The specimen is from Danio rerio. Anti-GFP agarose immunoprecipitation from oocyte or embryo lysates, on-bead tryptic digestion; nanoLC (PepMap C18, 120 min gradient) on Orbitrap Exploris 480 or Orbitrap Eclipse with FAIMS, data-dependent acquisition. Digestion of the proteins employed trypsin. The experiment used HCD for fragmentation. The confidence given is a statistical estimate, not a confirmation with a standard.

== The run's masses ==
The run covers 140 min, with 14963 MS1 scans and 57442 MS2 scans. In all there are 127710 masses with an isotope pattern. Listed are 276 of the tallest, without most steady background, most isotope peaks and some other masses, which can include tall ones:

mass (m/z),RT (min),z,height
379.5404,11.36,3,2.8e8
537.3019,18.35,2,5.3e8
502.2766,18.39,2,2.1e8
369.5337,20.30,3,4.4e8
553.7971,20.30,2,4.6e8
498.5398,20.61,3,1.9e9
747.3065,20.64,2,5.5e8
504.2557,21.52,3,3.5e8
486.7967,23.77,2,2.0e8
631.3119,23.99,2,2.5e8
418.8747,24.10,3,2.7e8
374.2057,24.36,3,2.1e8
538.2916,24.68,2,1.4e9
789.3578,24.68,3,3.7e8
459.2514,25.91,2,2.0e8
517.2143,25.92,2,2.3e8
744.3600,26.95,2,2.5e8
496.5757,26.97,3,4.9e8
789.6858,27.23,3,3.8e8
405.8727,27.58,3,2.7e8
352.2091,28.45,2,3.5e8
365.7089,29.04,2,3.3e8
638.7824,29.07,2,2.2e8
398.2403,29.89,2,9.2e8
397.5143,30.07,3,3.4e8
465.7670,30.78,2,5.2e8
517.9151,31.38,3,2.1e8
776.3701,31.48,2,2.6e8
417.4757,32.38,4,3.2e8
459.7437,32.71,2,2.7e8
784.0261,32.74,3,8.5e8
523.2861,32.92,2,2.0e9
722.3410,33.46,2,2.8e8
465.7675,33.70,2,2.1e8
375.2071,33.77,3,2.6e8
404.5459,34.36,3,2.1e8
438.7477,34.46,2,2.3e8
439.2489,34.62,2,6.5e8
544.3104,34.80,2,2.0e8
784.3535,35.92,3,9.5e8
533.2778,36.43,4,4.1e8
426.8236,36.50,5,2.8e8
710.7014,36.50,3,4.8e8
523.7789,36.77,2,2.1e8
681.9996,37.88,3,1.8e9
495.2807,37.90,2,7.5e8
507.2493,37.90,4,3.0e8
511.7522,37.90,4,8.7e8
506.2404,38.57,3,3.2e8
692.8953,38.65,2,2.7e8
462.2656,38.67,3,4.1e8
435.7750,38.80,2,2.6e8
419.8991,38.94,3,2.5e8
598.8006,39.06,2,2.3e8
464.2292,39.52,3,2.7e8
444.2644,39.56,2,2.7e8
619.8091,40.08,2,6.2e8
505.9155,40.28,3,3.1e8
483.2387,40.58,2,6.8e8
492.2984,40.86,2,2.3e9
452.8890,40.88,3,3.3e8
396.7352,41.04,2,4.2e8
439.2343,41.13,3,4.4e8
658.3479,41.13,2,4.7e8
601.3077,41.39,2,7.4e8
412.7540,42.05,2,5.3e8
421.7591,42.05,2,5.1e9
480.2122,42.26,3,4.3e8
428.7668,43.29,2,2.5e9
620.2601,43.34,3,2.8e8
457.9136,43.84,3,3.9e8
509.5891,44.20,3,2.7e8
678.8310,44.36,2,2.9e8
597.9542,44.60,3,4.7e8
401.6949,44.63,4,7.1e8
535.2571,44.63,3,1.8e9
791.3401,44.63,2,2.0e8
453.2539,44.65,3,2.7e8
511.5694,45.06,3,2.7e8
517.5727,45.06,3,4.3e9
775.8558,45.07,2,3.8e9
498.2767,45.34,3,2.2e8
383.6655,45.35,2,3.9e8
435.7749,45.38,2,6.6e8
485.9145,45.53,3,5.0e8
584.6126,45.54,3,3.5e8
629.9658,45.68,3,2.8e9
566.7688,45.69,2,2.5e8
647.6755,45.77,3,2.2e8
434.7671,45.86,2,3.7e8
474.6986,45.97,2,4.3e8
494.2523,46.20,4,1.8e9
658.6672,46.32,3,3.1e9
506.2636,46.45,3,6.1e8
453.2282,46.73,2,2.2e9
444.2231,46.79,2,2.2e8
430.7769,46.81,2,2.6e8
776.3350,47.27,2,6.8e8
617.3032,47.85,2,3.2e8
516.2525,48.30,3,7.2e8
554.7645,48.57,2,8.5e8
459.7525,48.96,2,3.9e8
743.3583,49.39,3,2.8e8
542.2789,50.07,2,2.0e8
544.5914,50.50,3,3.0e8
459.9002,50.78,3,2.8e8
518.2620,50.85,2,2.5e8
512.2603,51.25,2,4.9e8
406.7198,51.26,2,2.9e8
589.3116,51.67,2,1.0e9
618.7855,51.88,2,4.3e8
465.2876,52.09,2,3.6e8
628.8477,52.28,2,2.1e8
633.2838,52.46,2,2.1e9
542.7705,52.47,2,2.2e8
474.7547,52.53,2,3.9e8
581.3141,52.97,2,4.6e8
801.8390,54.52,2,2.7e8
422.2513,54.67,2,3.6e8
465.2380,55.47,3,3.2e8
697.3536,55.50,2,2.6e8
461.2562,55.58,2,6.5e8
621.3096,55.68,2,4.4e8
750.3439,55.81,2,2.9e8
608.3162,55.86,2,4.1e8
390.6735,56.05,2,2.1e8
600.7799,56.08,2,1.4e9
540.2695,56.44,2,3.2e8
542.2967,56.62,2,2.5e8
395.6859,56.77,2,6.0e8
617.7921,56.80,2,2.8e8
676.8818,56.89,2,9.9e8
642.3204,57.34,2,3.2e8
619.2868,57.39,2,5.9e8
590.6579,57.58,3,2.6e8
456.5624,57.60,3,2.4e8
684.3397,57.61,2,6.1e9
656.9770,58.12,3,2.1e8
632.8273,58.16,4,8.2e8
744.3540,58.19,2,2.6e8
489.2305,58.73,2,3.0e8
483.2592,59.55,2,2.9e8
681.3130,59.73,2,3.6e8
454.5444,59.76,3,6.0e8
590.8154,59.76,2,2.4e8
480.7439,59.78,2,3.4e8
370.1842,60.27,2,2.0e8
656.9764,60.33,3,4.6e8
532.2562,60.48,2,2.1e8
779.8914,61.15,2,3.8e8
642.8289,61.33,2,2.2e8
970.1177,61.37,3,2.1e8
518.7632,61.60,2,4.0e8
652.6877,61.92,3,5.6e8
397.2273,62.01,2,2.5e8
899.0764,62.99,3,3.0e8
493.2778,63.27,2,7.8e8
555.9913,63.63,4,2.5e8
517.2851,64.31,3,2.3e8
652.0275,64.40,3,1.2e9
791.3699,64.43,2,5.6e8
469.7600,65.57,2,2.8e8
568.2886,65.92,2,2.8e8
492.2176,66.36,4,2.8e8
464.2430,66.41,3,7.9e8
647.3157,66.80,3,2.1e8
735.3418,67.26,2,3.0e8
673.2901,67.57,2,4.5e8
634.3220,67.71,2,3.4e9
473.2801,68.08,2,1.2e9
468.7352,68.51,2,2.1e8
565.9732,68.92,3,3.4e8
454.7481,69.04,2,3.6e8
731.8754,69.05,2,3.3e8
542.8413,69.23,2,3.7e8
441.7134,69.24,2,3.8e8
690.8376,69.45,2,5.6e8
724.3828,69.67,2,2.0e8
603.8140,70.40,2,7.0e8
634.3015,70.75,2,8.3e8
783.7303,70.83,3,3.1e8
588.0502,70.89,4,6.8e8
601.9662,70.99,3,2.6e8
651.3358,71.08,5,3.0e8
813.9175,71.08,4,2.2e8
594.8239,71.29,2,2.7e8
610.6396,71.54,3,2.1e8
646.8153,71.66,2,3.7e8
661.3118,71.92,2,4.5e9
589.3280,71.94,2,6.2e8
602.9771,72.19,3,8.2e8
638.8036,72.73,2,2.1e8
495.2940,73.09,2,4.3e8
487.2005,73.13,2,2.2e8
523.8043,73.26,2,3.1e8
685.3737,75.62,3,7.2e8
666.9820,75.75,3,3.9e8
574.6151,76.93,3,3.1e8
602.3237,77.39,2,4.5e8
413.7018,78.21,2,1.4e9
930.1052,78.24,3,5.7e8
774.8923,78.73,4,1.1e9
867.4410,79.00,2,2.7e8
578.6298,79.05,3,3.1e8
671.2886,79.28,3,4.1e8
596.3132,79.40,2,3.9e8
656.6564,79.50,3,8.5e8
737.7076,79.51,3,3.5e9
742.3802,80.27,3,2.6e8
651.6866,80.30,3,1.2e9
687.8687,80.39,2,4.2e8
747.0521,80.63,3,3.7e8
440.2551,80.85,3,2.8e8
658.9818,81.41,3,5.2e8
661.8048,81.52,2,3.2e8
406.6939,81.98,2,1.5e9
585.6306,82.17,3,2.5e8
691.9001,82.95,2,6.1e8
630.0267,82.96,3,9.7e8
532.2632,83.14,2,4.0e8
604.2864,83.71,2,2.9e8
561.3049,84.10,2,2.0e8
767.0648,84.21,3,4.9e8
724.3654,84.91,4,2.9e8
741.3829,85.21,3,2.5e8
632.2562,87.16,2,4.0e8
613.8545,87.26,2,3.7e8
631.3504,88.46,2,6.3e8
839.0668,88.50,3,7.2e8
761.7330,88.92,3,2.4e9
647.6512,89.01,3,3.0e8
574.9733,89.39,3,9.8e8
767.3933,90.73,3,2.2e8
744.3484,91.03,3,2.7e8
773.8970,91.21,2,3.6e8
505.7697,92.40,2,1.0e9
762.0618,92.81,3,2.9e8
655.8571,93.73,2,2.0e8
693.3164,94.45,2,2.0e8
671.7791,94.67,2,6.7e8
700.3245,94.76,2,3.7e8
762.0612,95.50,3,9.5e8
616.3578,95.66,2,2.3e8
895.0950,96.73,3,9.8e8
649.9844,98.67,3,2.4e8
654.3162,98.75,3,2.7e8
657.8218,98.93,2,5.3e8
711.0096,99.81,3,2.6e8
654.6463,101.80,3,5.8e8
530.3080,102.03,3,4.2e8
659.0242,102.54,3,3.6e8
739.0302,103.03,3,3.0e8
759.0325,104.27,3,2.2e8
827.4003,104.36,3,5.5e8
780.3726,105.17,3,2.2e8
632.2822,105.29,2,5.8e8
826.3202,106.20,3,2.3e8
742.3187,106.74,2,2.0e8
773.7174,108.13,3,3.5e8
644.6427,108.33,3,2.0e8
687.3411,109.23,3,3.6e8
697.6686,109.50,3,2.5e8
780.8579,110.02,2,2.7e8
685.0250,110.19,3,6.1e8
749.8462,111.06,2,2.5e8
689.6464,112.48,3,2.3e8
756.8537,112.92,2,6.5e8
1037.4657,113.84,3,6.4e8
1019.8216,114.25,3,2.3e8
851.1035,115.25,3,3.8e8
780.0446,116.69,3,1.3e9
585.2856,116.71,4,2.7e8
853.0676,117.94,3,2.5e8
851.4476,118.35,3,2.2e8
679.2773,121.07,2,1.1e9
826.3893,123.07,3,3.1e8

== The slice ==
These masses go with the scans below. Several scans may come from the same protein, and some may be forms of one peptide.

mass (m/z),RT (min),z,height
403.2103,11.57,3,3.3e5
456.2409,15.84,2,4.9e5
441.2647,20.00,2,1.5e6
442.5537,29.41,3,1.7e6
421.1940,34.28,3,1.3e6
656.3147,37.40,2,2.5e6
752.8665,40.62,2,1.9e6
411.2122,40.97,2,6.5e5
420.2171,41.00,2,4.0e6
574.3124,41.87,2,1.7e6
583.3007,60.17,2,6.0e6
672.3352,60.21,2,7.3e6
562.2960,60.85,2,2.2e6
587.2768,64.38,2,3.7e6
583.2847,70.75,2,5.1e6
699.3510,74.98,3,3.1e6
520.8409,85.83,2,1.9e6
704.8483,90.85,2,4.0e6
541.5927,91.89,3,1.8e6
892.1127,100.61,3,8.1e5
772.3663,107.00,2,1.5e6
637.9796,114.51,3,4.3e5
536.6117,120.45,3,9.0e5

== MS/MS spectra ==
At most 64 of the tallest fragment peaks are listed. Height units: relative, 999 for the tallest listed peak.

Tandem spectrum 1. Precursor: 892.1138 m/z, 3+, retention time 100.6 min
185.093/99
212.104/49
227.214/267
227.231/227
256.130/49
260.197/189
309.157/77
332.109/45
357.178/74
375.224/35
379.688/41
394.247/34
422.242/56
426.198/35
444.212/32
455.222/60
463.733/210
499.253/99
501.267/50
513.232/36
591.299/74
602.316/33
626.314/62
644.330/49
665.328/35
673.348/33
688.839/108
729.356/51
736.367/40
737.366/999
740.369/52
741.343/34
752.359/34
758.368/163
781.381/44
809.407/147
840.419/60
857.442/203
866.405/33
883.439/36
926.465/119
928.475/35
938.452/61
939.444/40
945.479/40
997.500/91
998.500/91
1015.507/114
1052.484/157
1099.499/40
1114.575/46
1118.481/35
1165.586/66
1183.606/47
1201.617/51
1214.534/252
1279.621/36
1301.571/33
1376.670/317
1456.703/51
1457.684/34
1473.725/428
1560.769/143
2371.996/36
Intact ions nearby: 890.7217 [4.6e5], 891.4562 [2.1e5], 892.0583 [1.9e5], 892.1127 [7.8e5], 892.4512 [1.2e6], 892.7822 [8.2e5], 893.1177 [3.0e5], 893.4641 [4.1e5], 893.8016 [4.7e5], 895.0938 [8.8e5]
Fragment annotation: b(2) at 185.093, int(PN) at 212.104, b(3) at 256.130, y(2) at 260.197, int(PPN) at 309.157, int(SED) at 332.109, b(4) at 357.178, y(3) at 375.224, int(PPNL) at 422.242, b(5)-H2O at 426.198, b(5) at 444.212, b(6)-H2O at 513.232, y(5) at 591.299, b(7)-H2O at 626.314, b(7) at 644.330, int(PPNLNE) at 665.328, y(12)++ at 688.839, y(13)++ at 737.366, b(8)-NH3 at 741.343, b(8) at 758.368, y(7) at 809.407, b(9)-NH3 at 840.419, b(9) at 857.442, b(10)-H2O at 926.465, y(8) at 938.452, b(11)-H2O at 997.500, b(11)-H2O isotope at 998.500, b(11) at 1015.507, y(9) at 1052.484, b(12) at 1114.575, y(10) at 1165.586, b(13)-H2O at 1183.606, b(13) at 1201.617, y(11) at 1279.621, y(12) at 1376.670, y(13)-NH3 at 1456.703, y(13) at 1473.725, y(14) at 1560.769
Peptide call: SPATSSLNVSAVSPPNLNEAFSEDLK 99%
Source protein: Alkylglycerone-phosphate synthase (agps, Q7ZVJ9)

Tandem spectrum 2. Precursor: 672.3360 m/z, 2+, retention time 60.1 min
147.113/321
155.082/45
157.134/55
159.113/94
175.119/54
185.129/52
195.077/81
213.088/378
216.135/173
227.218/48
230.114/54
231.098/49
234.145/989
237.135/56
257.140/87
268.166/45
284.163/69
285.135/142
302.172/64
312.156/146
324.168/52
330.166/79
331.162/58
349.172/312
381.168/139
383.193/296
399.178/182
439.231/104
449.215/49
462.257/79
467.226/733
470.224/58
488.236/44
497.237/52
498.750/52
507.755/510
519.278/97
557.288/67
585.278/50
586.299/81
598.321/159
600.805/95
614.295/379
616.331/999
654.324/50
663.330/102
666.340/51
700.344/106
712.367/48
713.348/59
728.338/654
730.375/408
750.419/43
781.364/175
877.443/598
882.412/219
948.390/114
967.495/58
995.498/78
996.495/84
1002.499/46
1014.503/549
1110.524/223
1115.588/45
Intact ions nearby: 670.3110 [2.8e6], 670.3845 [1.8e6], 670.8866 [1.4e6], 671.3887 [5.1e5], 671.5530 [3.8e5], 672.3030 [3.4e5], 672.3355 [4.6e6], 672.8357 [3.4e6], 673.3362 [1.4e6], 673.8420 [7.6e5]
Fragment annotation: y(1) at 147.113, int(PG) at 155.082, b(2)-H2O at 213.088, y(2)-H2O at 216.135, b(2) at 231.098, y(2) at 234.145, int(VH) at 237.135, int(HF-CO) at 257.140, int(PGL) at 268.166, int(HF) at 285.135, a(3) at 302.172, b(3)-H2O at 312.156, int(SVH) at 324.168, b(3) at 330.166, y(3)-H2O at 331.162, y(3) at 349.172, int(PGLD) at 383.193, int(HFN) at 399.178, a(4) at 439.231, b(4)-H2O at 449.215, y(4) at 462.257, b(4) at 467.226, int(PGLDS) at 470.224, y(9)-H2O++ at 498.750, y(9)++ at 507.755, y(5) at 519.278, y(10)++ at 557.288, a(5) at 586.299, y(6)-H2O at 598.321, y(11)++ at 600.805, b(5) at 614.295, y(6) at 616.331, precursor-H2O++ at 663.330, a(6) at 700.344, y(7)-H2O at 712.367, y(7)-NH3 at 713.348, b(6) at 728.338, y(7) at 730.375, y(8) at 877.443, b(8) at 882.412, b(9) at 995.498, y(9)-H2O at 996.495, y(9) at 1014.503, b(10) at 1110.524
Peptide call: [Acetyl]-TSVHFNPGLDSK 99%
Source protein: Transmembrane phosphatase with tensin homology (tpte, F1QG29)

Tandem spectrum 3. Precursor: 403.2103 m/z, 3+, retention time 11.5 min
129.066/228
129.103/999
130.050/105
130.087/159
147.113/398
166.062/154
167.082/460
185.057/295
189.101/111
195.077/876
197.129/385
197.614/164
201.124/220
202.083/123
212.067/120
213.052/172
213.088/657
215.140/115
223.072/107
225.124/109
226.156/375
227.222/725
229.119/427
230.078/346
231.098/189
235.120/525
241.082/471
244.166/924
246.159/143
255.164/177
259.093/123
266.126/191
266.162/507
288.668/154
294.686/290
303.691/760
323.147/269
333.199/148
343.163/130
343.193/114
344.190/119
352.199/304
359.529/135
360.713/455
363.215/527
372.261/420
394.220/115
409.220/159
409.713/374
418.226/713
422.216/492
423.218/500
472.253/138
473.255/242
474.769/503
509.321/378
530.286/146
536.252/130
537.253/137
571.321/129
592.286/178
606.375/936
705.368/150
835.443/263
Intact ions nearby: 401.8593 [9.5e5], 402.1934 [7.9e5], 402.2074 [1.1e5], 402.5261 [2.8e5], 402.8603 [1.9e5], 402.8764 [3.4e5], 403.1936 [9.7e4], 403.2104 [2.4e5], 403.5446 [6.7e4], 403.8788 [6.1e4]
Fragment annotation: y(1)-H2O at 129.103, y(1)-NH3 at 130.087, y(1) at 147.113, y(2)-H2O at 226.156, a(2) at 231.098, b(2)-H2O at 241.082, y(2) at 244.166, y(4)++ at 255.164, b(2) at 259.093, y(5)++ at 303.691, int(LDN) at 343.163, y(6)-NH3++ at 352.199, y(6)++ at 360.713, int(PHK) at 363.215, y(3) at 372.261, y(7)-H2O++ at 409.220, y(7)-NH3++ at 409.713, y(7)++ at 418.226, y(8)++ at 474.769, y(4) at 509.321, y(9)-H2O++ at 530.286, y(5) at 606.375, y(7) at 835.443
Peptide call: EELDNPHKPK picked at isotope +1 99%
Source protein: Transmembrane phosphatase with tensin homology (tpte, F1QG29)

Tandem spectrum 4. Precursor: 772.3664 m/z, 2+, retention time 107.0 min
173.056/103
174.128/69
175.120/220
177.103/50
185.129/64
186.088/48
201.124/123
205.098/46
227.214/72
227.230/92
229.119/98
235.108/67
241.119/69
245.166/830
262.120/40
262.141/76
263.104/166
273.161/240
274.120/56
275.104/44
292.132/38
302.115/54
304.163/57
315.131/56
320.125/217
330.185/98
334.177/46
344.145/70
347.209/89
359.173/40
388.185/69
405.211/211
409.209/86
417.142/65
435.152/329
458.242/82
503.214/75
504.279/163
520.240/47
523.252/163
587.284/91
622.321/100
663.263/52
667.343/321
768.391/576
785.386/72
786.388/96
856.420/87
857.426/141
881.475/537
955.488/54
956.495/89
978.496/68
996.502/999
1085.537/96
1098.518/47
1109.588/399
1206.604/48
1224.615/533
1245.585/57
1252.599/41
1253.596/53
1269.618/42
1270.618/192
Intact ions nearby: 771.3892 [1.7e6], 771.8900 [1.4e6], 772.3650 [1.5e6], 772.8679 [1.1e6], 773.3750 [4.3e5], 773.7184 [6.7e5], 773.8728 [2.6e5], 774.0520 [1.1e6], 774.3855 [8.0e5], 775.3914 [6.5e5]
Fragment annotation: b(2) at 173.056, y(1) at 175.120, int(GF-CO) at 177.103, int(VT) at 201.124, int(GF) at 205.098, int(DL) at 229.119, int(FD-CO) at 235.108, int(FD) at 263.104, a(3) at 292.132, b(3)-H2O at 302.115, y(2) at 304.163, b(3) at 320.125, int(DLD) at 344.145, y(3)-NH3 at 388.185, y(3) at 405.211, b(4)-H2O at 417.142, b(4) at 435.152, y(4) at 504.279, b(6) at 663.263, y(5) at 667.343, y(6) at 768.391, y(7) at 881.475, y(8)-H2O at 978.496, y(8) at 996.502, y(9) at 1109.588, y(10)-H2O at 1206.604, y(10) at 1224.615
Peptide call: DGFDLDLTYVTER 99%
Source protein: Transmembrane phosphatase with tensin homology (tpte, F1QG29)

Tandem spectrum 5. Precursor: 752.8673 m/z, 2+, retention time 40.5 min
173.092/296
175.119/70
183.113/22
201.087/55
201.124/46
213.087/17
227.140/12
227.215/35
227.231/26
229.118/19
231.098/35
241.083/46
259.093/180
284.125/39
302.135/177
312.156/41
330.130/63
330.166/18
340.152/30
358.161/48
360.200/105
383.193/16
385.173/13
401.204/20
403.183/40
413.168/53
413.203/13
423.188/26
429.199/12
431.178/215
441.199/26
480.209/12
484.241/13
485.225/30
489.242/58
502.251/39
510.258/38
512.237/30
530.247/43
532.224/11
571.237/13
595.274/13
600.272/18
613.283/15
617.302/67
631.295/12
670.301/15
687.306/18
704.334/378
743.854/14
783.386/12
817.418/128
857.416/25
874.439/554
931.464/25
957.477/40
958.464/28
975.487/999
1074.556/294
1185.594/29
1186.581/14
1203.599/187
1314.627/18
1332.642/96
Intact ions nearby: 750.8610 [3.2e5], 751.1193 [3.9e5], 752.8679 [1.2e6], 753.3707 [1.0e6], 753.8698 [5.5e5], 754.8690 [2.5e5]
Fragment annotation: b(2) at 173.092, y(1) at 175.119, int(VT-H2O) at 183.113, int(AE) at 201.087, int(VT) at 201.124, int(EV) at 229.118, int(EE-CO) at 231.098, int(EE-H2O) at 241.083, int(EE) at 259.093, b(3)-H2O at 284.125, b(3) at 302.135, int(EVT-H2O) at 312.156, int(AEE) at 330.130, int(EVT) at 330.166, int(EEV-H2O) at 340.152, int(EEV) at 358.161, y(3) at 360.200, a(4) at 403.183, b(4)-H2O at 413.168, int(AEEV) at 429.199, b(4) at 431.178, y(4) at 489.242, a(5) at 502.251, b(5)-H2O at 512.237, b(5) at 530.247, y(5)-NH3 at 600.272, b(6)-H2O at 613.283, y(5) at 617.302, b(6) at 631.295, b(7)-H2O at 670.301, y(6)-NH3 at 687.306, y(6) at 704.334, b(8)-H2O at 783.386, y(7) at 817.418, y(8)-NH3 at 857.416, y(8) at 874.439, y(9)-H2O at 957.477, y(9)-NH3 at 958.464, y(9) at 975.487, y(10) at 1074.556, y(11)-H2O at 1185.594, y(11)-NH3 at 1186.581, y(11) at 1203.599, y(12)-H2O at 1314.627, y(12) at 1332.642
Peptide call: TAEEVTGLSQEGQR 99%
Source protein: Trifunctional enzyme subunit alpha, mitochondrial (hadhab, A3KMH5)

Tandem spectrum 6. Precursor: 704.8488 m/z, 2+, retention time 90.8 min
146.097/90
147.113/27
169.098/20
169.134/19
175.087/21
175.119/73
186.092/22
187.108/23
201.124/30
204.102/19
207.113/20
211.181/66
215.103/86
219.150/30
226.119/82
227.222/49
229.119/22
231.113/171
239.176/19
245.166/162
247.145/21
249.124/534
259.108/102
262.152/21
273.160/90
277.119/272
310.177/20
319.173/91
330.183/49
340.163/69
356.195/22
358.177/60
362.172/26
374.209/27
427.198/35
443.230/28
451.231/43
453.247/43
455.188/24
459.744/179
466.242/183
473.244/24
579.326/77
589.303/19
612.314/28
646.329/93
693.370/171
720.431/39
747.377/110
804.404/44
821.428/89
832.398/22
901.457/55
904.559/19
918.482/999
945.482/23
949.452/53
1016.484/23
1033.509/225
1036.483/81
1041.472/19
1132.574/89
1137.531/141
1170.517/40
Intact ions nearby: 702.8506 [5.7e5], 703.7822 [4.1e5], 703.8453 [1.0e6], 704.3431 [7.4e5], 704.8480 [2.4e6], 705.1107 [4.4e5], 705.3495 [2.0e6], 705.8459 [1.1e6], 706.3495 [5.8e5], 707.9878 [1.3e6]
Fragment annotation: y(1) at 175.119, int(VD-CO) at 187.108, int(VD) at 215.103, int(FV-CO) at 219.150, int(PQ) at 226.119, int(FV) at 247.145, a(2) at 249.124, b(2)-H2O at 259.108, y(2) at 262.152, b(2) at 277.119, y(3) at 319.173, int(PQN) at 340.163, int(QNI) at 356.195, b(3)-H2O at 358.177, int(FVD) at 362.172, y(8)-NH3++ at 451.231, int(PQNI) at 453.247, int(DPQN) at 455.188, y(8)++ at 459.744, y(4) at 466.242, y(5) at 579.326, y(6) at 693.370, y(7)-NH3 at 804.404, y(7) at 821.428, y(8)-NH3 at 901.457, y(8) at 918.482, y(9)-NH3 at 1016.484, y(9) at 1033.509, y(10) at 1132.574
Peptide call: EFVDPQNIFGSR 99%
Source protein: Alkylglycerone-phosphate synthase (agps, Q7ZVJ9)

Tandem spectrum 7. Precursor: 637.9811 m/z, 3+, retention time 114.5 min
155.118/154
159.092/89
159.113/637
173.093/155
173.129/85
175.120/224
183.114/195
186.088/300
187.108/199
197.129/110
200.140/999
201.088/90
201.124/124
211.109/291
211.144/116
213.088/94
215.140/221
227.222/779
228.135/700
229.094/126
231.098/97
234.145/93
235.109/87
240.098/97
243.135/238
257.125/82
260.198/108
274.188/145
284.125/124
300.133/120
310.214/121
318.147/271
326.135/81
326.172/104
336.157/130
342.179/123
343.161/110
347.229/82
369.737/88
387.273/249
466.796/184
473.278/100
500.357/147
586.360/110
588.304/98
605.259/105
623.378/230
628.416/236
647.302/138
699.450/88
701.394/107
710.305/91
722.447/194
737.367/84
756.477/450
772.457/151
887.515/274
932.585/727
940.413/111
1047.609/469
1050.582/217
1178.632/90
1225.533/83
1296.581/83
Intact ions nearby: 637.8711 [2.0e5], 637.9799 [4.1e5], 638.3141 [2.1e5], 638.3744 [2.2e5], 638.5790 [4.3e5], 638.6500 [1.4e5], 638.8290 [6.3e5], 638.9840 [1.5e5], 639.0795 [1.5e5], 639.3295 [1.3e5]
Fragment annotation: a(2) at 159.113, y(1) at 175.120, b(2) at 187.108, y(2) at 274.188, b(3) at 318.147, y(3) at 387.273, y(4) at 500.357, b(6) at 605.259, y(5) at 628.416, y(6) at 756.477, y(7) at 887.515, y(8) at 1050.582, y(9) at 1178.632
Peptide call: SVMGETEQYMQQLLVR 99%
Source protein: V-type proton ATPase subunit a (tcirg1b, Q7ZVM7)
Probably mixed in: NLDPLVYLLSK/2 at m/z 637.87, with b(2) at 228.135, y(2) at 234.145, b(3) at 343.161, y(3) at 347.229, y(5) at 623.378, y(6) at 722.447, y(8) at 932.585, y(9) at 1047.609

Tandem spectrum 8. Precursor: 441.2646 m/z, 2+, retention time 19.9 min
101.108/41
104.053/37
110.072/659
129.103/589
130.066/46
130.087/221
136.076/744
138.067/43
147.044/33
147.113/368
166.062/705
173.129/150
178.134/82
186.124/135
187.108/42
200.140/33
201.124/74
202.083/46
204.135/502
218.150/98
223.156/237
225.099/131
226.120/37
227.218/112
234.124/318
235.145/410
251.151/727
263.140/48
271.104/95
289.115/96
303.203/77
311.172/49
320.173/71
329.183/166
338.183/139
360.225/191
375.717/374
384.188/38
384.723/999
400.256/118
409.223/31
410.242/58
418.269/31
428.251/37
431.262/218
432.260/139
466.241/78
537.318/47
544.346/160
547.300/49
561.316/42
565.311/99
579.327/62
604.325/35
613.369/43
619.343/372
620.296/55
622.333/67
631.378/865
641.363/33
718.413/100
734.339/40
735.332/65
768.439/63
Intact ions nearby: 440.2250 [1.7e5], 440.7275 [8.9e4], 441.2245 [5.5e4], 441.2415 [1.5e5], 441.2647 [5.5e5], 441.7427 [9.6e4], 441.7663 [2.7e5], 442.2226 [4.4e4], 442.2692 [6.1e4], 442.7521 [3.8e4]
Fragment annotation: imm K at 101.108, imm H at 110.072, y(1)-H2O at 129.103, y(1)-NH3 at 130.087, y(1) at 147.113, int(SI-CO) at 173.129, y(2)-H2O at 186.124, y(2)-NH3 at 187.108, int(SI) at 201.124, y(2) at 204.135, a(2) at 223.156, int(HS) at 225.099, b(2) at 251.151, y(3) at 303.203, b(3)-H2O at 320.173, int(SIAG) at 329.183, b(3) at 338.183, y(4) at 360.225, y(8)-H2O++ at 375.717, y(8)++ at 384.723, int(HSIA) at 409.223, y(5) at 431.262, precursor-H2O++ at 432.260, y(6) at 544.346, b(6)-H2O at 561.316, b(6) at 579.327, y(7)-H2O at 613.369, y(7) at 631.378, y(8) at 768.439
Peptide call: IHSIAGVGK 99%
Source protein: Transmembrane phosphatase with tensin homology (tpte, F1QG29)

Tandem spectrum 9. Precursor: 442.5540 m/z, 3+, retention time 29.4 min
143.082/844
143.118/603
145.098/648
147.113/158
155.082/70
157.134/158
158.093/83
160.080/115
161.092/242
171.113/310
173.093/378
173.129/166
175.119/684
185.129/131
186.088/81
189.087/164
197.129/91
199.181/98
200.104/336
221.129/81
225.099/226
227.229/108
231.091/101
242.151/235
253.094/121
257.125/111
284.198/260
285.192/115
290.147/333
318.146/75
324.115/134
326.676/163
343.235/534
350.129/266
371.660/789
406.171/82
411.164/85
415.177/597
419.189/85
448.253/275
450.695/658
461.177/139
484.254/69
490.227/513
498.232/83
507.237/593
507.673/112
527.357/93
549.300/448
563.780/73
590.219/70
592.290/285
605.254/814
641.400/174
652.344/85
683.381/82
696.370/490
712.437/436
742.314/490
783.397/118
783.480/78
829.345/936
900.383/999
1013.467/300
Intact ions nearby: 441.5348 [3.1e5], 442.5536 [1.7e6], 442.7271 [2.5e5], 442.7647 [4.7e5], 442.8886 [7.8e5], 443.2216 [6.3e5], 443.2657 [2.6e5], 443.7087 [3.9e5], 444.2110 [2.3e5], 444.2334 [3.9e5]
Fragment annotation: b(2) at 143.082, int(GL-CO) at 143.118, int(LA-CO) at 157.134, y(1)-NH3 at 158.093, int(GL) at 171.113, y(1) at 175.119, int(LA) at 185.129, b(3) at 200.104, int(SH) at 225.099, int(AGL) at 242.151, int(HD) at 253.094, int(GLL) at 284.198, y(2) at 290.147, y(6)++ at 371.660, y(7)-H2O++ at 406.171, int(ASHD) at 411.164, y(7)++ at 415.177, y(3) at 419.189, y(8)++ at 450.695, y(4) at 490.227, y(9)-H2O++ at 498.232, y(9)++ at 507.237, y(10)++ at 563.780, y(11)++ at 592.290, y(5) at 605.254, y(6) at 742.314, y(7) at 829.345, y(8) at 900.383, y(9) at 1013.467
Peptide call: AAGLLASHDAEDR 99%
Source protein: Alkylglycerone-phosphate synthase (agps, Q7ZVJ9)
Probably mixed in: TAANALPVK/2 at m/z 442.76, with y(1) at 147.113, b(2) at 173.093, y(3) at 343.235, y(5) at 527.357, y(6) at 641.400, y(7) at 712.437

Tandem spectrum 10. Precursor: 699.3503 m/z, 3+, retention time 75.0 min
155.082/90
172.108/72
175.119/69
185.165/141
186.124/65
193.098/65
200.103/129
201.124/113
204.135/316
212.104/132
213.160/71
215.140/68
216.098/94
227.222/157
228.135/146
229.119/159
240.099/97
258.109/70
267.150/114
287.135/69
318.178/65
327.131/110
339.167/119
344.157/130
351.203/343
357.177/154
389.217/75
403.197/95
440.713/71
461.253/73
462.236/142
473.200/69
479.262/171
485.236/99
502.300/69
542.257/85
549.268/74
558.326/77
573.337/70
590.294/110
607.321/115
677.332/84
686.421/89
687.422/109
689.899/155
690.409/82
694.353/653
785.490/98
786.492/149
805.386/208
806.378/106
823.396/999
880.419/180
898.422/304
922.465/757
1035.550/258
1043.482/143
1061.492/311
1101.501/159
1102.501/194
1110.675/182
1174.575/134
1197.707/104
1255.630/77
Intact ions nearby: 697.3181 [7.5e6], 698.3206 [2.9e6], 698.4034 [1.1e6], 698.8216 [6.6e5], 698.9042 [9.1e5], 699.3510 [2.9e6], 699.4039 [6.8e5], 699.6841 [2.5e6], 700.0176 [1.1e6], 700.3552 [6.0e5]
Fragment annotation: int(GP) at 155.082, int(LV-CO) at 185.165, y(2)-H2O at 186.124, int(VE-CO) at 201.124, y(2) at 204.135, int(LV) at 213.160, int(SQ) at 216.098, b(3) at 228.135, int(VE) at 229.119, int(EQ-H2O) at 240.099, int(EQ) at 258.109, b(4)-H2O at 339.167, int(SQQ) at 344.157, y(3) at 351.203, b(4) at 357.177, y(7)-H2O++ at 403.197, y(4)-H2O at 461.253, y(4)-NH3 at 462.236, int(ESQQ) at 473.200, y(4) at 479.262, b(5) at 485.236, b(6) at 542.257, y(5)-NH3 at 590.294, y(5) at 607.321, y(6)-NH3 at 677.332, y(6) at 694.353, y(7)-H2O at 805.386, y(7) at 823.396, b(10)-H2O at 880.419, b(10) at 898.422, y(8) at 922.465, y(9) at 1035.550, b(11)-H2O at 1043.482, b(11) at 1061.492, b(12) at 1174.575, y(11) at 1255.630
Peptide call: AGVEQGPTTGYLVESQQFGK 99%
Source protein: Trifunctional enzyme subunit alpha, mitochondrial (hadhab, A3KMH5)
Probably mixed in: QASPNIVIALAGNK/2 at m/z 698.40, with b(2) at 200.103, b(3) at 287.135, y(3) at 318.178, y(4) at 389.217, y(5) at 502.300, y(6) at 573.337, y(7) at 686.421, y(8) at 785.490

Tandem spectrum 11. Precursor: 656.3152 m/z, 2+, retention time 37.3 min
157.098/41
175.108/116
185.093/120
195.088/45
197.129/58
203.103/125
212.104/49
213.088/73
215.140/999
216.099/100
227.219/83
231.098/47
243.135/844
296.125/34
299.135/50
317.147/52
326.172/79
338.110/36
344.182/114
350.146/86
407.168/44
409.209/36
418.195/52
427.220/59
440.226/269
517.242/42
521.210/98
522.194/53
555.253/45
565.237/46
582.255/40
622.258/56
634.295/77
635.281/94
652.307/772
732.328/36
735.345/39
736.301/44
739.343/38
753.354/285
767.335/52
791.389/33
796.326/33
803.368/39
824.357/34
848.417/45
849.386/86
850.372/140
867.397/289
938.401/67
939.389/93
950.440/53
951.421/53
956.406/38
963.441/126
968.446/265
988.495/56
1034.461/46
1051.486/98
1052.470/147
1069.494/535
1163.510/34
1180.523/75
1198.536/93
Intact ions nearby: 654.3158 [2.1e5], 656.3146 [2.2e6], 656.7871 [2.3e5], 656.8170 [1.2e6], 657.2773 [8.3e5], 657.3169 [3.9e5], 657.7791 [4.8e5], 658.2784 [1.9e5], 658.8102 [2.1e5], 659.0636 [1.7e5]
Fragment annotation: int(TT-CO) at 175.108, int(PD-CO) at 185.093, int(HG) at 195.088, int(TT) at 203.103, int(PD) at 213.088, a(2) at 215.140, int(TN) at 216.099, int(ET) at 231.098, b(2) at 243.135, int(TTN-H2O) at 299.135, int(TTN) at 317.147, b(3)-H2O at 326.172, b(3) at 344.182, int(PDH) at 350.146, int(PDHG) at 407.168, int(TTNT) at 418.195, b(4)-H2O at 427.220, y(4) at 440.226, int(PDHGN) at 521.210, y(5) at 555.253, b(11)-NH3++ at 582.255, y(6)-H2O at 634.295, y(6)-NH3 at 635.281, y(6) at 652.307, y(7)-H2O at 735.345, y(7) at 753.354, y(8)-H2O at 849.386, y(8)-NH3 at 850.372, y(8) at 867.397, y(9)-H2O at 950.440, y(9)-NH3 at 951.421, y(9) at 968.446, y(10)-H2O at 1051.486, y(10)-NH3 at 1052.470, y(10) at 1069.494, b(11) at 1180.523, y(11) at 1198.536
Peptide call: LETTNTPDHGNL 99%
Source protein: E3 ubiquitin-protein ligase synoviolin (syvn1, Q803I8)

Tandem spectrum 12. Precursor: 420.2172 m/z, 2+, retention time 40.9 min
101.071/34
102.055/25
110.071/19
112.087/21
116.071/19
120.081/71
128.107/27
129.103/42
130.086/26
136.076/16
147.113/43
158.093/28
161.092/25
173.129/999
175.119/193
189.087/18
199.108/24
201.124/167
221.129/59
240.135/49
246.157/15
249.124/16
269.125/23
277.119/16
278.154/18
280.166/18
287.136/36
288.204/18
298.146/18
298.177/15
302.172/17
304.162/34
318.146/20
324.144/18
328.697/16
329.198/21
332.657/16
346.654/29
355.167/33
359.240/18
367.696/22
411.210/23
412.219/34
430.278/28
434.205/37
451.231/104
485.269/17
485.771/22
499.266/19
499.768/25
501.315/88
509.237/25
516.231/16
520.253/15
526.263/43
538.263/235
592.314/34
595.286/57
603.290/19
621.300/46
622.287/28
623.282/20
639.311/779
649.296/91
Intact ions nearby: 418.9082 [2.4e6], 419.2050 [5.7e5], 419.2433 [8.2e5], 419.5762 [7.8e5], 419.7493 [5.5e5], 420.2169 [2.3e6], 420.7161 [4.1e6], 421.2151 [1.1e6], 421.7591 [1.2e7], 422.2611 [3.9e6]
Fragment annotation: imm E at 102.055, imm R-NH3 at 112.087, imm F at 120.081, y(1)-NH3 at 158.093, int(TS-CO) at 161.092, a(2) at 173.129, y(1) at 175.119, int(TS) at 189.087, b(2) at 201.124, int(FE-CO) at 249.124, int(FE) at 277.119, y(2)-NH3 at 287.136, b(3) at 302.172, y(2) at 304.162, y(6)-H2O++ at 367.696, precursor-H2O++ at 411.210, y(3)-NH3 at 434.205, y(3) at 451.231, y(4)-H2O at 520.253, y(4) at 538.263, y(5)-H2O at 621.300, y(5)-NH3 at 622.287, y(5) at 639.311
Peptide call: SLTSFER 98%
Source protein: Trifunctional enzyme subunit alpha, mitochondrial (hadhab, A3KMH5)

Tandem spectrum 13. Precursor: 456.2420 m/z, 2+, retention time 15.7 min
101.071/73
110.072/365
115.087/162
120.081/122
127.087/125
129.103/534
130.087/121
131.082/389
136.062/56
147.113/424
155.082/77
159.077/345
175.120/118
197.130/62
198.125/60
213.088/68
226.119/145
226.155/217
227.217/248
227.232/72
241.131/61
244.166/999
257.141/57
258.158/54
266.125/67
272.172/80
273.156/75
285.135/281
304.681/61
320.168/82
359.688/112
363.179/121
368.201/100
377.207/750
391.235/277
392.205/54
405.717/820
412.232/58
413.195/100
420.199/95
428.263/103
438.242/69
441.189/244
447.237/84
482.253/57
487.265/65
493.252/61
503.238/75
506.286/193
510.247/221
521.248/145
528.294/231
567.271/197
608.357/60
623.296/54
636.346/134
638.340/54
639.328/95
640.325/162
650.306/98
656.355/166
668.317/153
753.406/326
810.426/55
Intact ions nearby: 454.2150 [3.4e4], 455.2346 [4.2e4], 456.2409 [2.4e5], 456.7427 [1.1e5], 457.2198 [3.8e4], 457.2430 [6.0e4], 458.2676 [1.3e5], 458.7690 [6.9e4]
Fragment annotation: imm Q at 101.071, imm H at 110.072, imm F at 120.081, int(GP-CO) at 127.087, y(1)-H2O at 129.103, y(1)-NH3 at 130.087, a(2) at 131.082, y(1) at 147.113, int(GP) at 155.082, b(2) at 159.077, int(PQ-CO) at 198.125, int(PQ) at 226.119, y(2)-H2O at 226.155, y(2) at 244.166, int(HF-CO) at 257.141, int(QH) at 266.125, int(HF) at 285.135, y(5)-NH3++ at 320.168, int(PQH) at 363.179, y(6)++ at 377.207, y(3) at 391.235, y(7)++ at 405.717, int(QHF) at 413.195, int(GPQH) at 420.199, precursor-H2O++ at 447.237, a(5) at 493.252, b(5)-H2O at 503.238, int(PQHF) at 510.247, b(5) at 521.248, y(4) at 528.294, y(5)-NH3 at 639.328, a(6) at 640.325, b(6)-H2O at 650.306, y(5) at 656.355, b(6) at 668.317, y(6) at 753.406, y(7) at 810.426
Peptide call: TGPQHFPK 99%
Source protein: RNA-binding motif protein 39b (rbm39b, Q58ER0)

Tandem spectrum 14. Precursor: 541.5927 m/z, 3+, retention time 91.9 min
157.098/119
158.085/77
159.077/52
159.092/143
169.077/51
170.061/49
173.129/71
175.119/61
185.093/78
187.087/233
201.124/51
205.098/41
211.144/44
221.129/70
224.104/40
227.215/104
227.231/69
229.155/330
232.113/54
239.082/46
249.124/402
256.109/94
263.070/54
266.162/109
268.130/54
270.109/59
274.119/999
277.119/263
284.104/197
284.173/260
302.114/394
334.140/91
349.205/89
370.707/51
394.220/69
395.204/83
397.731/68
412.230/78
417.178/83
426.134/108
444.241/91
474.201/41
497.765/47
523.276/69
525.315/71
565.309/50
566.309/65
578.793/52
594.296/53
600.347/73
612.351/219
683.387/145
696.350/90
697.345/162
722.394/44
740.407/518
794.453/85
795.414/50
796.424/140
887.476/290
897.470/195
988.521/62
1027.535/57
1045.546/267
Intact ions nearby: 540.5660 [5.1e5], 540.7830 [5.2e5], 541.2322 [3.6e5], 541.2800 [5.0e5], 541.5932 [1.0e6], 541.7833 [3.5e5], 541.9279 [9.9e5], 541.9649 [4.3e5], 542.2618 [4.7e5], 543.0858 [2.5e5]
Fragment annotation: int(GT) at 159.077, imm W at 159.092, int(SL-CO) at 173.129, int(SL) at 201.124, int(FG) at 205.098, int(TF-CO) at 221.129, int(TF) at 249.124, y(2)-H2O at 266.162, a(2) at 274.119, int(FE) at 277.119, b(2)-H2O at 284.104, y(2) at 284.173, b(2) at 302.114, int(FEG) at 334.140, y(7)++ at 370.707, y(3)-H2O at 394.220, y(3)-NH3 at 395.204, y(3) at 412.230, y(8)++ at 444.241, y(10)++ at 523.276, y(4) at 525.315, y(11)-H2O++ at 578.793, y(5) at 612.351, y(6) at 683.387, y(7)-H2O at 722.394, y(7) at 740.407, y(8) at 887.476, y(9) at 988.521, y(10)-H2O at 1027.535, y(10) at 1045.546
Peptide call: DWFEGTFGASLQHK 99%
Source protein: Alkylglycerone-phosphate synthase (agps, Q7ZVJ9)

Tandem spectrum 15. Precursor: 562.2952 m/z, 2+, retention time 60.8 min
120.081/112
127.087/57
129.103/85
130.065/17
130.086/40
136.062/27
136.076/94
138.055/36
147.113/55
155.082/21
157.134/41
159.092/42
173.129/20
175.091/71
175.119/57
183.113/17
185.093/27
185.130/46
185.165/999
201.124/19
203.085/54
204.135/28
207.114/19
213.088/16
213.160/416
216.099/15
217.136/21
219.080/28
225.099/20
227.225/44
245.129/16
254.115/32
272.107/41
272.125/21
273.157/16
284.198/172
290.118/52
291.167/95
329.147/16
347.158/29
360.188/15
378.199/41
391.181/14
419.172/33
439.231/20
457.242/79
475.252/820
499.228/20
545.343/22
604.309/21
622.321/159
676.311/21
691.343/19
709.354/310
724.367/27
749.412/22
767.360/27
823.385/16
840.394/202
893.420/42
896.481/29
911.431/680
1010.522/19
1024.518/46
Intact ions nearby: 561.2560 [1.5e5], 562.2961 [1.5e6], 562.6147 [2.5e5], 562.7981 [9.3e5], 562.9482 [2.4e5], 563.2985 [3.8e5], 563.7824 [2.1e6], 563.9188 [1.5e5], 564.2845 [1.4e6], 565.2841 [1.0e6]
Fragment annotation: imm F at 120.081, y(1)-H2O at 129.103, y(1)-NH3 at 130.086, y(1) at 147.113, int(IA-CO) at 157.134, int(AM-CO) at 175.091, int(PS) at 185.093, int(IA) at 185.130, a(2) at 185.165, int(AM) at 203.085, y(2) at 204.135, b(2) at 213.160, int(FP-CO) at 217.136, int(MS) at 219.080, int(FP) at 245.129, int(PSS-H2O) at 254.115, int(AMS-H2O) at 272.107, int(PSS) at 272.125, y(3)-H2O at 273.157, b(3) at 284.198, int(AMS) at 290.118, y(3) at 291.167, int(PSSG) at 329.147, y(4)-H2O at 360.188, y(4) at 378.199, y(5)-H2O at 457.242, y(5) at 475.252, y(6)-H2O at 604.309, y(6) at 622.321, y(7)-H2O at 691.343, y(7) at 709.354, y(8) at 840.394, y(9)-H2O at 893.420, y(9) at 911.431, y(10) at 1024.518
Peptide call: VIAMSFPSSGK 99%
Source protein: Transmembrane phosphatase with tensin homology (tpte, F1QG29)
Probably mixed in: RM[Oxidation]DGSLNFYRPWK/3 at m/z 562.61, with b(3) at 419.172, b(6) at 676.311, y(5) at 749.412, y(6) at 896.481, y(7) at 1010.522

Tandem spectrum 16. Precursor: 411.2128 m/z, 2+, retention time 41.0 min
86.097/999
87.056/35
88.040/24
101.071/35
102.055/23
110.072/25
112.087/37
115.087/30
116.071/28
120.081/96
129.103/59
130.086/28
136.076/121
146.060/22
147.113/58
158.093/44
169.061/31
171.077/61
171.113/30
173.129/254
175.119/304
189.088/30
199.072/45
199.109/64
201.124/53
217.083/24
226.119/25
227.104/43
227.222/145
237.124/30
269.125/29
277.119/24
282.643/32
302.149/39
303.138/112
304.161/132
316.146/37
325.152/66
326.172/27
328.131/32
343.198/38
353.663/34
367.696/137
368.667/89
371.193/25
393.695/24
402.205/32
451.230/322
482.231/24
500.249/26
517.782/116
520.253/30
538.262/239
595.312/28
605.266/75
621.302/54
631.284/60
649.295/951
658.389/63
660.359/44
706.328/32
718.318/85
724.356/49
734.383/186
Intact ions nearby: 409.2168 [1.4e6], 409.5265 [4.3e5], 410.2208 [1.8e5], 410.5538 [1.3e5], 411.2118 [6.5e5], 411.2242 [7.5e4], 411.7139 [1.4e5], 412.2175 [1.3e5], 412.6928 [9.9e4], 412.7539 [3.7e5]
Compared with scan 12, this peptide measures about 18.01 Da lighter. The peaks in common include that scan's b(2), y(1), y(2), y(3) and y(4). Moved by the same mass: that scan's y(5) to 621.302.
Fragment annotation: imm L/I at 86.097, imm E at 102.055, imm R-NH3 at 112.087, imm F at 120.081, y(1)-NH3 at 158.093, int(T[Dehydrated]S) at 171.077, a(2) at 173.129, y(1) at 175.119, b(2) at 201.124, int(FE) at 277.119, y(5)-H2O++ at 302.149, y(2) at 304.161, a(4) at 343.198, y(6)++ at 367.696, b(4) at 371.193, precursor-H2O++ at 402.205, y(3) at 451.230, b(5)-H2O at 500.249, y(4)-H2O at 520.253, y(4) at 538.262, y(5) at 621.302, y(6) at 734.383
Peptide call: SLT[Dehydrated]SFER 90%
Source protein: Trifunctional enzyme subunit alpha, mitochondrial (hadhab, A3KMH5)

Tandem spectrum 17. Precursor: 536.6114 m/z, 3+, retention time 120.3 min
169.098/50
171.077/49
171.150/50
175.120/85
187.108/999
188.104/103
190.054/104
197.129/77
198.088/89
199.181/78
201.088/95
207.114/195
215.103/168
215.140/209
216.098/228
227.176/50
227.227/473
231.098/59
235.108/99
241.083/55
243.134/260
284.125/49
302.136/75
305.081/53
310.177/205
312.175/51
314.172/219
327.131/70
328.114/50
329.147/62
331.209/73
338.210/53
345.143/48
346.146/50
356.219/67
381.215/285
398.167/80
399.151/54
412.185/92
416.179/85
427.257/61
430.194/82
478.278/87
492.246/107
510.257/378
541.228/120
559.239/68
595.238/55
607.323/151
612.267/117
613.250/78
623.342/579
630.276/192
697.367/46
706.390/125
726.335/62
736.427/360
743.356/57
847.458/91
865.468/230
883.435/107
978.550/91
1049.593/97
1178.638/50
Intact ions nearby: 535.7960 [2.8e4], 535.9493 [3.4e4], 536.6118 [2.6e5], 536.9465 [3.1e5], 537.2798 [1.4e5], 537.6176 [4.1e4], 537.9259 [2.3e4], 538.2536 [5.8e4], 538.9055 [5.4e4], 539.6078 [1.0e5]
Fragment annotation: a(2) at 187.108, int(NT-CO) at 188.104, int(NT-H2O) at 198.088, int(IL-CO) at 199.181, int(EA) at 201.088, int(AY-CO) at 207.114, b(2) at 215.103, int(LE-CO) at 215.140, int(NT) at 216.098, int(IL) at 227.176, int(TE) at 231.098, int(AY) at 235.108, int(LE) at 243.134, int(TEA-H2O) at 284.125, int(TEA) at 302.136, y(2) at 310.177, y(5)++ at 312.175, int(EAL) at 314.172, int(NTE-H2O) at 327.131, b(3) at 329.147, int(LEI-H2O) at 338.210, int(NTE) at 345.143, int(LEI) at 356.219, y(3) at 381.215, b(4)-H2O at 412.185, int(NTEA) at 416.179, int(ALEI) at 427.257, b(4) at 430.194, y(4)-H2O at 492.246, y(4) at 510.257, b(5)-H2O at 541.228, b(5) at 559.239, b(6)-H2O at 612.267, b(6)-NH3 at 613.250, y(5) at 623.342, b(6) at 630.276, y(12)++ at 697.367, b(7)-NH3 at 726.335, y(6) at 736.427, b(7) at 743.356, y(7)-H2O at 847.458, y(7) at 865.468, y(8) at 978.550, y(9) at 1049.593, y(10) at 1178.638
Peptide call: DVNTEALEILEAYK 99%
Source protein: Trifunctional enzyme subunit alpha, mitochondrial (hadhab, A3KMH5)

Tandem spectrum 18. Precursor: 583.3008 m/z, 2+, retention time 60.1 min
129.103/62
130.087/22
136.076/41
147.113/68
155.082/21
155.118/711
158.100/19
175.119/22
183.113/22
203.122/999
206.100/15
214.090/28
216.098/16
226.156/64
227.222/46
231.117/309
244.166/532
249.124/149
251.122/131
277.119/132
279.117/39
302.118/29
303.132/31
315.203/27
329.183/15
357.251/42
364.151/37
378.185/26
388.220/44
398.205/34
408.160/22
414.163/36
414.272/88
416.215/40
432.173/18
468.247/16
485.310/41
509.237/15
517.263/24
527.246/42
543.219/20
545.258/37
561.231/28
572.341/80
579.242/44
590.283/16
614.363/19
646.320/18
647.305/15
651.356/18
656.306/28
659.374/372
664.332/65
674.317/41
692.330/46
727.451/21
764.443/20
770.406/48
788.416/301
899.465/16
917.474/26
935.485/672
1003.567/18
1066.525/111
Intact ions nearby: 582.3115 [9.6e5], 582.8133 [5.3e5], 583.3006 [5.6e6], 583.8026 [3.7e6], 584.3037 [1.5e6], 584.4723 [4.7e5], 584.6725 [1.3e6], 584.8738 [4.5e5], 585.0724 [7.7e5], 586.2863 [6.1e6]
Fragment annotation: y(1)-H2O at 129.103, y(1)-NH3 at 130.087, y(1) at 147.113, a(2) at 203.122, int(SAG) at 216.098, y(2)-H2O at 226.156, b(2) at 231.117, y(2) at 244.166, int(FE-CO) at 249.124, int(MF-CO) at 251.122, int(FE) at 277.119, int(MF) at 279.117, int(SSAG) at 303.132, int(SAGL) at 329.183, y(3) at 357.251, int(FES) at 364.151, b(3) at 378.185, int(MFE) at 408.160, y(4) at 414.272, y(9)++ at 468.247, y(5) at 485.310, y(6) at 572.341, y(7) at 659.374, y(8)-H2O at 770.406, y(8) at 788.416, y(9)-H2O at 917.474, y(9) at 935.485, y(10) at 1066.525
Peptide call: VMFESSAGLPK 99%
Source protein: Transmembrane phosphatase with tensin homology (tpte, F1QG29)

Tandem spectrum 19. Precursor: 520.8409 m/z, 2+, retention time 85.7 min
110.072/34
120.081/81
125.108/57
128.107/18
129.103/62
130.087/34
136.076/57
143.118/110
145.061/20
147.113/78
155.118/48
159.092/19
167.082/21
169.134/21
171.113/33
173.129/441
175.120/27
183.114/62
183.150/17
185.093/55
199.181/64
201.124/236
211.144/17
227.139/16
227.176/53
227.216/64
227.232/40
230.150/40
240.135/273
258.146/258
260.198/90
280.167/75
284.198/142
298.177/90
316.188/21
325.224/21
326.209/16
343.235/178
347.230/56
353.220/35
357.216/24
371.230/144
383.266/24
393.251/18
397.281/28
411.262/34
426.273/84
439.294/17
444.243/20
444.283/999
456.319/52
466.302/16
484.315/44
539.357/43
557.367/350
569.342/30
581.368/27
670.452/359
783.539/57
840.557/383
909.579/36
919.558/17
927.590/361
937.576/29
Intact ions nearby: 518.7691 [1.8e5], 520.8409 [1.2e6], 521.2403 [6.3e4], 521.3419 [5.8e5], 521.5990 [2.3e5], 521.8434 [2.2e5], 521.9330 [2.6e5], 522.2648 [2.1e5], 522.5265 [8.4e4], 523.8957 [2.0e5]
Fragment annotation: y(1)-H2O at 129.103, y(1)-NH3 at 130.087, int(GL-CO) at 143.118, int(SG) at 145.061, y(1) at 147.113, int(PS-H2O) at 167.082, int(GL) at 171.113, a(2) at 173.129, b(2)-H2O at 183.114, int(LP-CO) at 183.150, int(PS) at 185.093, int(LI-CO) at 199.181, b(2) at 201.124, int(LP) at 211.144, int(LI) at 227.176, a(3) at 230.150, b(3)-H2O at 240.135, b(3) at 258.146, y(2) at 260.198, int(LPS-H2O) at 280.167, int(GLI) at 284.198, int(LPS) at 298.177, a(4) at 343.235, y(3) at 347.230, b(4)-H2O at 353.220, b(4) at 371.230, y(7)-H2O++ at 383.266, int(GLIL) at 397.281, int(ILPS) at 411.262, y(4)-H2O at 426.273, y(4) at 444.283, a(5) at 456.319, b(5)-H2O at 466.302, b(5) at 484.315, y(5)-H2O at 539.357, y(5) at 557.367, y(6) at 670.452, y(7) at 783.539, y(8) at 840.557, y(9)-H2O at 909.579, y(9) at 927.590
Peptide call: LSGLILPSLK 99%
Source protein: Alkylglycerone-phosphate synthase (agps, Q7ZVJ9)

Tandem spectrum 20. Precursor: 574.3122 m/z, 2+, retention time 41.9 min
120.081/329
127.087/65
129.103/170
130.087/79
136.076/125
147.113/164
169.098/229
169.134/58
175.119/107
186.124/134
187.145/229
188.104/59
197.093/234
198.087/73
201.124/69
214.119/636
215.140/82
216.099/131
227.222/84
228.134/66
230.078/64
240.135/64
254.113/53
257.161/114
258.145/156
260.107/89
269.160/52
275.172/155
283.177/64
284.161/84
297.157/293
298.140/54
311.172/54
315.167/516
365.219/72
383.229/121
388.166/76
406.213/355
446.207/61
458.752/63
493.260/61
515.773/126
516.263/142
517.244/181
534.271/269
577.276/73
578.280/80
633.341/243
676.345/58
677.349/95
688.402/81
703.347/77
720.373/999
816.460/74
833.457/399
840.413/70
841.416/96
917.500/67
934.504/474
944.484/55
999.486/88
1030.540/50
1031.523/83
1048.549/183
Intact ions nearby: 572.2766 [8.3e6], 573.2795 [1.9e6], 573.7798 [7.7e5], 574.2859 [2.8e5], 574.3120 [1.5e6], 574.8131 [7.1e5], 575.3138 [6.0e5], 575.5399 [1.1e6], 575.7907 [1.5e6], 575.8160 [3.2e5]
Fragment annotation: y(1)-H2O at 129.103, y(1)-NH3 at 130.087, y(1) at 147.113, a(2) at 186.124, int(TL-CO) at 187.145, int(NT-CO) at 188.104, b(2)-NH3 at 197.093, int(NT-H2O) at 198.087, int(LS) at 201.124, b(2) at 214.119, int(TL) at 215.140, int(NT) at 216.099, int(VQ) at 228.134, y(2)-H2O at 257.161, y(2)-NH3 at 258.145, int(QM) at 260.107, y(2) at 275.172, b(3)-H2O at 297.157, b(3)-NH3 at 298.140, b(3) at 315.167, int(QMQ) at 388.166, y(3) at 406.213, int(SVQM) at 446.207, y(8)-H2O++ at 458.752, y(9)-H2O++ at 515.773, y(9)-NH3++ at 516.263, y(4)-NH3 at 517.244, y(4) at 534.271, y(5) at 633.341, y(6)-NH3 at 703.347, y(6) at 720.373, y(7) at 833.457, y(8) at 934.504, y(9)-H2O at 1030.540, y(9)-NH3 at 1031.523, y(9) at 1048.549
Peptide call: VNTLSVQMQK 99%
Source protein: Trifunctional enzyme subunit alpha, mitochondrial (hadhab, A3KMH5)

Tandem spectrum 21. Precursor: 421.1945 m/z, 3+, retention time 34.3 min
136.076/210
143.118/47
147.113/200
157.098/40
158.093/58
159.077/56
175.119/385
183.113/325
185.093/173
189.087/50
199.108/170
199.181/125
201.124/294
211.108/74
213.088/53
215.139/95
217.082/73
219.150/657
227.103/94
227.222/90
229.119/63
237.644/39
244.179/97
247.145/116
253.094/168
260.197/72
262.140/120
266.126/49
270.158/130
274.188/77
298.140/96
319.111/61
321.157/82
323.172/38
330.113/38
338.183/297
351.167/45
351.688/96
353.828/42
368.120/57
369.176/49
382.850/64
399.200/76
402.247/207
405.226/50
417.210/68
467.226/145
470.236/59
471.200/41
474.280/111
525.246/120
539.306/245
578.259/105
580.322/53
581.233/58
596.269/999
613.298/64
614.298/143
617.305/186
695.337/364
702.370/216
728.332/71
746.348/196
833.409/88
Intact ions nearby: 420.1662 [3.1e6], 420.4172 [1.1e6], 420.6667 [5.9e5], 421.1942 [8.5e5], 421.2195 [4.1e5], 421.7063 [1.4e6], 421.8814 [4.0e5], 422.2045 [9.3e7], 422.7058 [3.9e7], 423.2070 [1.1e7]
Fragment annotation: imm Y at 136.076, y(1)-NH3 at 158.093, y(1) at 175.119, a(2) at 185.093, b(2) at 213.088, y(4)++ at 270.158, y(2) at 274.188, y(5)++ at 351.688, y(9)+++ at 382.850, y(3) at 402.247, y(6)++ at 417.210, y(8)++ at 525.246, y(4) at 539.306, y(5) at 702.370, y(6) at 833.409
Peptide call: DPDTMYHQVR 99%
Source protein: Transmembrane phosphatase with tensin homology (tpte, F1QG29)

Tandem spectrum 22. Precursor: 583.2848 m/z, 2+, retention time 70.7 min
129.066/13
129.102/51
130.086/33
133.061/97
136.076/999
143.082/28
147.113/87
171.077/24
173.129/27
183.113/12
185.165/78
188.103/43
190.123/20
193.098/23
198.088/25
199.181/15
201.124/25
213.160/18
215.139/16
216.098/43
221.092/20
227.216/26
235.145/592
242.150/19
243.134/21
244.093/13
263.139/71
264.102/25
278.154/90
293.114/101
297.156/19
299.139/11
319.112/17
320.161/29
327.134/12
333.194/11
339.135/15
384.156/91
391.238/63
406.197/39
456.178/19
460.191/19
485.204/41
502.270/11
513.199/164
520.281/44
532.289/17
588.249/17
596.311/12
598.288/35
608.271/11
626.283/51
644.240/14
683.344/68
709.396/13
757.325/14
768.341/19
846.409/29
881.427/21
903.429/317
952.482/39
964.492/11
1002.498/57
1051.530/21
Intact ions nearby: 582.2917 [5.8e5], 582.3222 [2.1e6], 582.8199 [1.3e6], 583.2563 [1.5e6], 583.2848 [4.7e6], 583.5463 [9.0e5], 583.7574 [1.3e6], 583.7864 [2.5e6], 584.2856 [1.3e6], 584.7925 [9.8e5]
Fragment annotation: y(1)-H2O at 129.102, y(1)-NH3 at 130.086, imm Y at 136.076, y(1) at 147.113, int(GY-CO) at 193.098, int(EI-CO) at 215.139, int(GY) at 221.092, a(2) at 235.145, int(EI) at 243.134, b(2) at 263.139, y(2) at 278.154, int(YE) at 293.114, int(YY-CO) at 299.139, b(3) at 320.161, int(YY) at 327.134, int(GYY) at 384.156, y(3) at 391.238, int(YEI) at 406.197, int(YYE) at 456.178, y(4)-H2O at 502.270, int(GYYE) at 513.199, y(4) at 520.281, y(5) at 683.344, b(6)-H2O at 757.325, y(6) at 846.409, y(7) at 903.429, y(8) at 1002.498
Peptide call: YVGYYEIMK 99%
Source protein: Transmembrane phosphatase with tensin homology (tpte, F1QG29)

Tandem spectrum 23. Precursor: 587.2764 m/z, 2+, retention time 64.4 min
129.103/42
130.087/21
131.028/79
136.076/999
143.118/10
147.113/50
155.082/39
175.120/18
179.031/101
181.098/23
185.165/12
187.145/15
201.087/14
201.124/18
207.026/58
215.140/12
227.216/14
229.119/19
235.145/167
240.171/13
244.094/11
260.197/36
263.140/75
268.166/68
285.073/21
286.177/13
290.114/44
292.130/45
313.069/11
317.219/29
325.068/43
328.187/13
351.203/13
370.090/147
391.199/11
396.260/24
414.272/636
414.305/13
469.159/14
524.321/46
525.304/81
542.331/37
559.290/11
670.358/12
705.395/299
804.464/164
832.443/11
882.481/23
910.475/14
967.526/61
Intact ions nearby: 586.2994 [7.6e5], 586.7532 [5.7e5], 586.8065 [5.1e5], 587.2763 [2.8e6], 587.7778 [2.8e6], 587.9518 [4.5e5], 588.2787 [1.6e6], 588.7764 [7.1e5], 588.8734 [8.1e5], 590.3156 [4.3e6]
Fragment annotation: y(1)-H2O at 129.103, y(1)-NH3 at 130.087, imm Y at 136.076, y(1) at 147.113, int(PG) at 155.082, a(2) at 179.031, b(2) at 207.026, int(YV-CO) at 235.145, y(2) at 260.197, int(YV) at 263.140, int(PGL) at 268.166, int(C[+45.9877]Y-CO) at 285.073, int(YQ) at 292.130, int(C[+45.9877]Y) at 313.069, y(3) at 317.219, b(3) at 370.090, int(VYQ) at 391.199, y(4)-H2O at 396.260, y(4) at 414.272, b(4) at 469.159, y(5)-NH3 at 525.304, y(5) at 542.331, y(6) at 705.395, y(7) at 804.464, y(8) at 967.526
Peptide call: GC[+45.9877]YVYQPGLK 90%
Source protein: Trifunctional enzyme subunit alpha, mitochondrial (hadhab, A3KMH5)

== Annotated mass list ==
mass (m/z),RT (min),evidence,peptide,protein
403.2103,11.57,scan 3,EELDNPHKPK picked at isotope +1,tpte
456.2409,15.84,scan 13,TGPQHFPK,rbm39b
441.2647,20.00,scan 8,IHSIAGVGK,tpte
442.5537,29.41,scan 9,AAGLLASHDAEDR,agps
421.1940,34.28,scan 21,DPDTMYHQVR,tpte
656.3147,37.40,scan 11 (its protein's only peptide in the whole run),LETTNTPDHGNL,syvn1 (rests on one peptide)
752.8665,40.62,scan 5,TAEEVTGLSQEGQR,hadhab
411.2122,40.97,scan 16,SLT[Dehydrated]SFER,hadhab
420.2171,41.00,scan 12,SLTSFER,hadhab
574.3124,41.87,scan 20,VNTLSVQMQK,hadhab
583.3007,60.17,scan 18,VMFESSAGLPK,tpte
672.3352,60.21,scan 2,[Acetyl]-TSVHFNPGLDSK,tpte
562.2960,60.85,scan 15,VIAMSFPSSGK,tpte
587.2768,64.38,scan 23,GC[+45.9877]YVYQPGLK,hadhab
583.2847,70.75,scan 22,YVGYYEIMK,tpte
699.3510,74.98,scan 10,AGVEQGPTTGYLVESQQFGK,hadhab
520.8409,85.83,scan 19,LSGLILPSLK,agps
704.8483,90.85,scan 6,EFVDPQNIFGSR,agps
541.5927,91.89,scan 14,DWFEGTFGASLQHK,agps
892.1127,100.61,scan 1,SPATSSLNVSAVSPPNLNEAFSEDLK,agps
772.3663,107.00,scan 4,DGFDLDLTYVTER,tpte
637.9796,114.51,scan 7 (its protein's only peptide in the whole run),SVMGETEQYMQQLLVR,tcirg1b (rests on one peptide)
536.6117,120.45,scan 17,DVNTEALEILEAYK,hadhab

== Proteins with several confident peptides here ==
- Scans 1, 6, 9, 14 and 19: 5 peptides of Alkylglycerone-phosphate synthase (agps, Q7ZVJ9). These scans cover residues 91-153 and 615-626 of its 629 residues.
- Scans 2, 3, 4, 8, 15, 18, 21 and 22: 8 peptides of Transmembrane phosphatase with tensin homology (tpte, F1QG29). These scans cover residues 2-13, 37-46, 197-220, 357-365, 385-393, 448-458 and 484-493 of its 511 residues.
- Scans 5, 10, 12, 16, 17, 20 and 23: 6 peptides of Trifunctional enzyme subunit alpha, mitochondrial (hadhab, A3KMH5). These scans cover residues 61-70, 112-125, 310-329, 416-422, 635-644 and 647-660 of its 763 residues.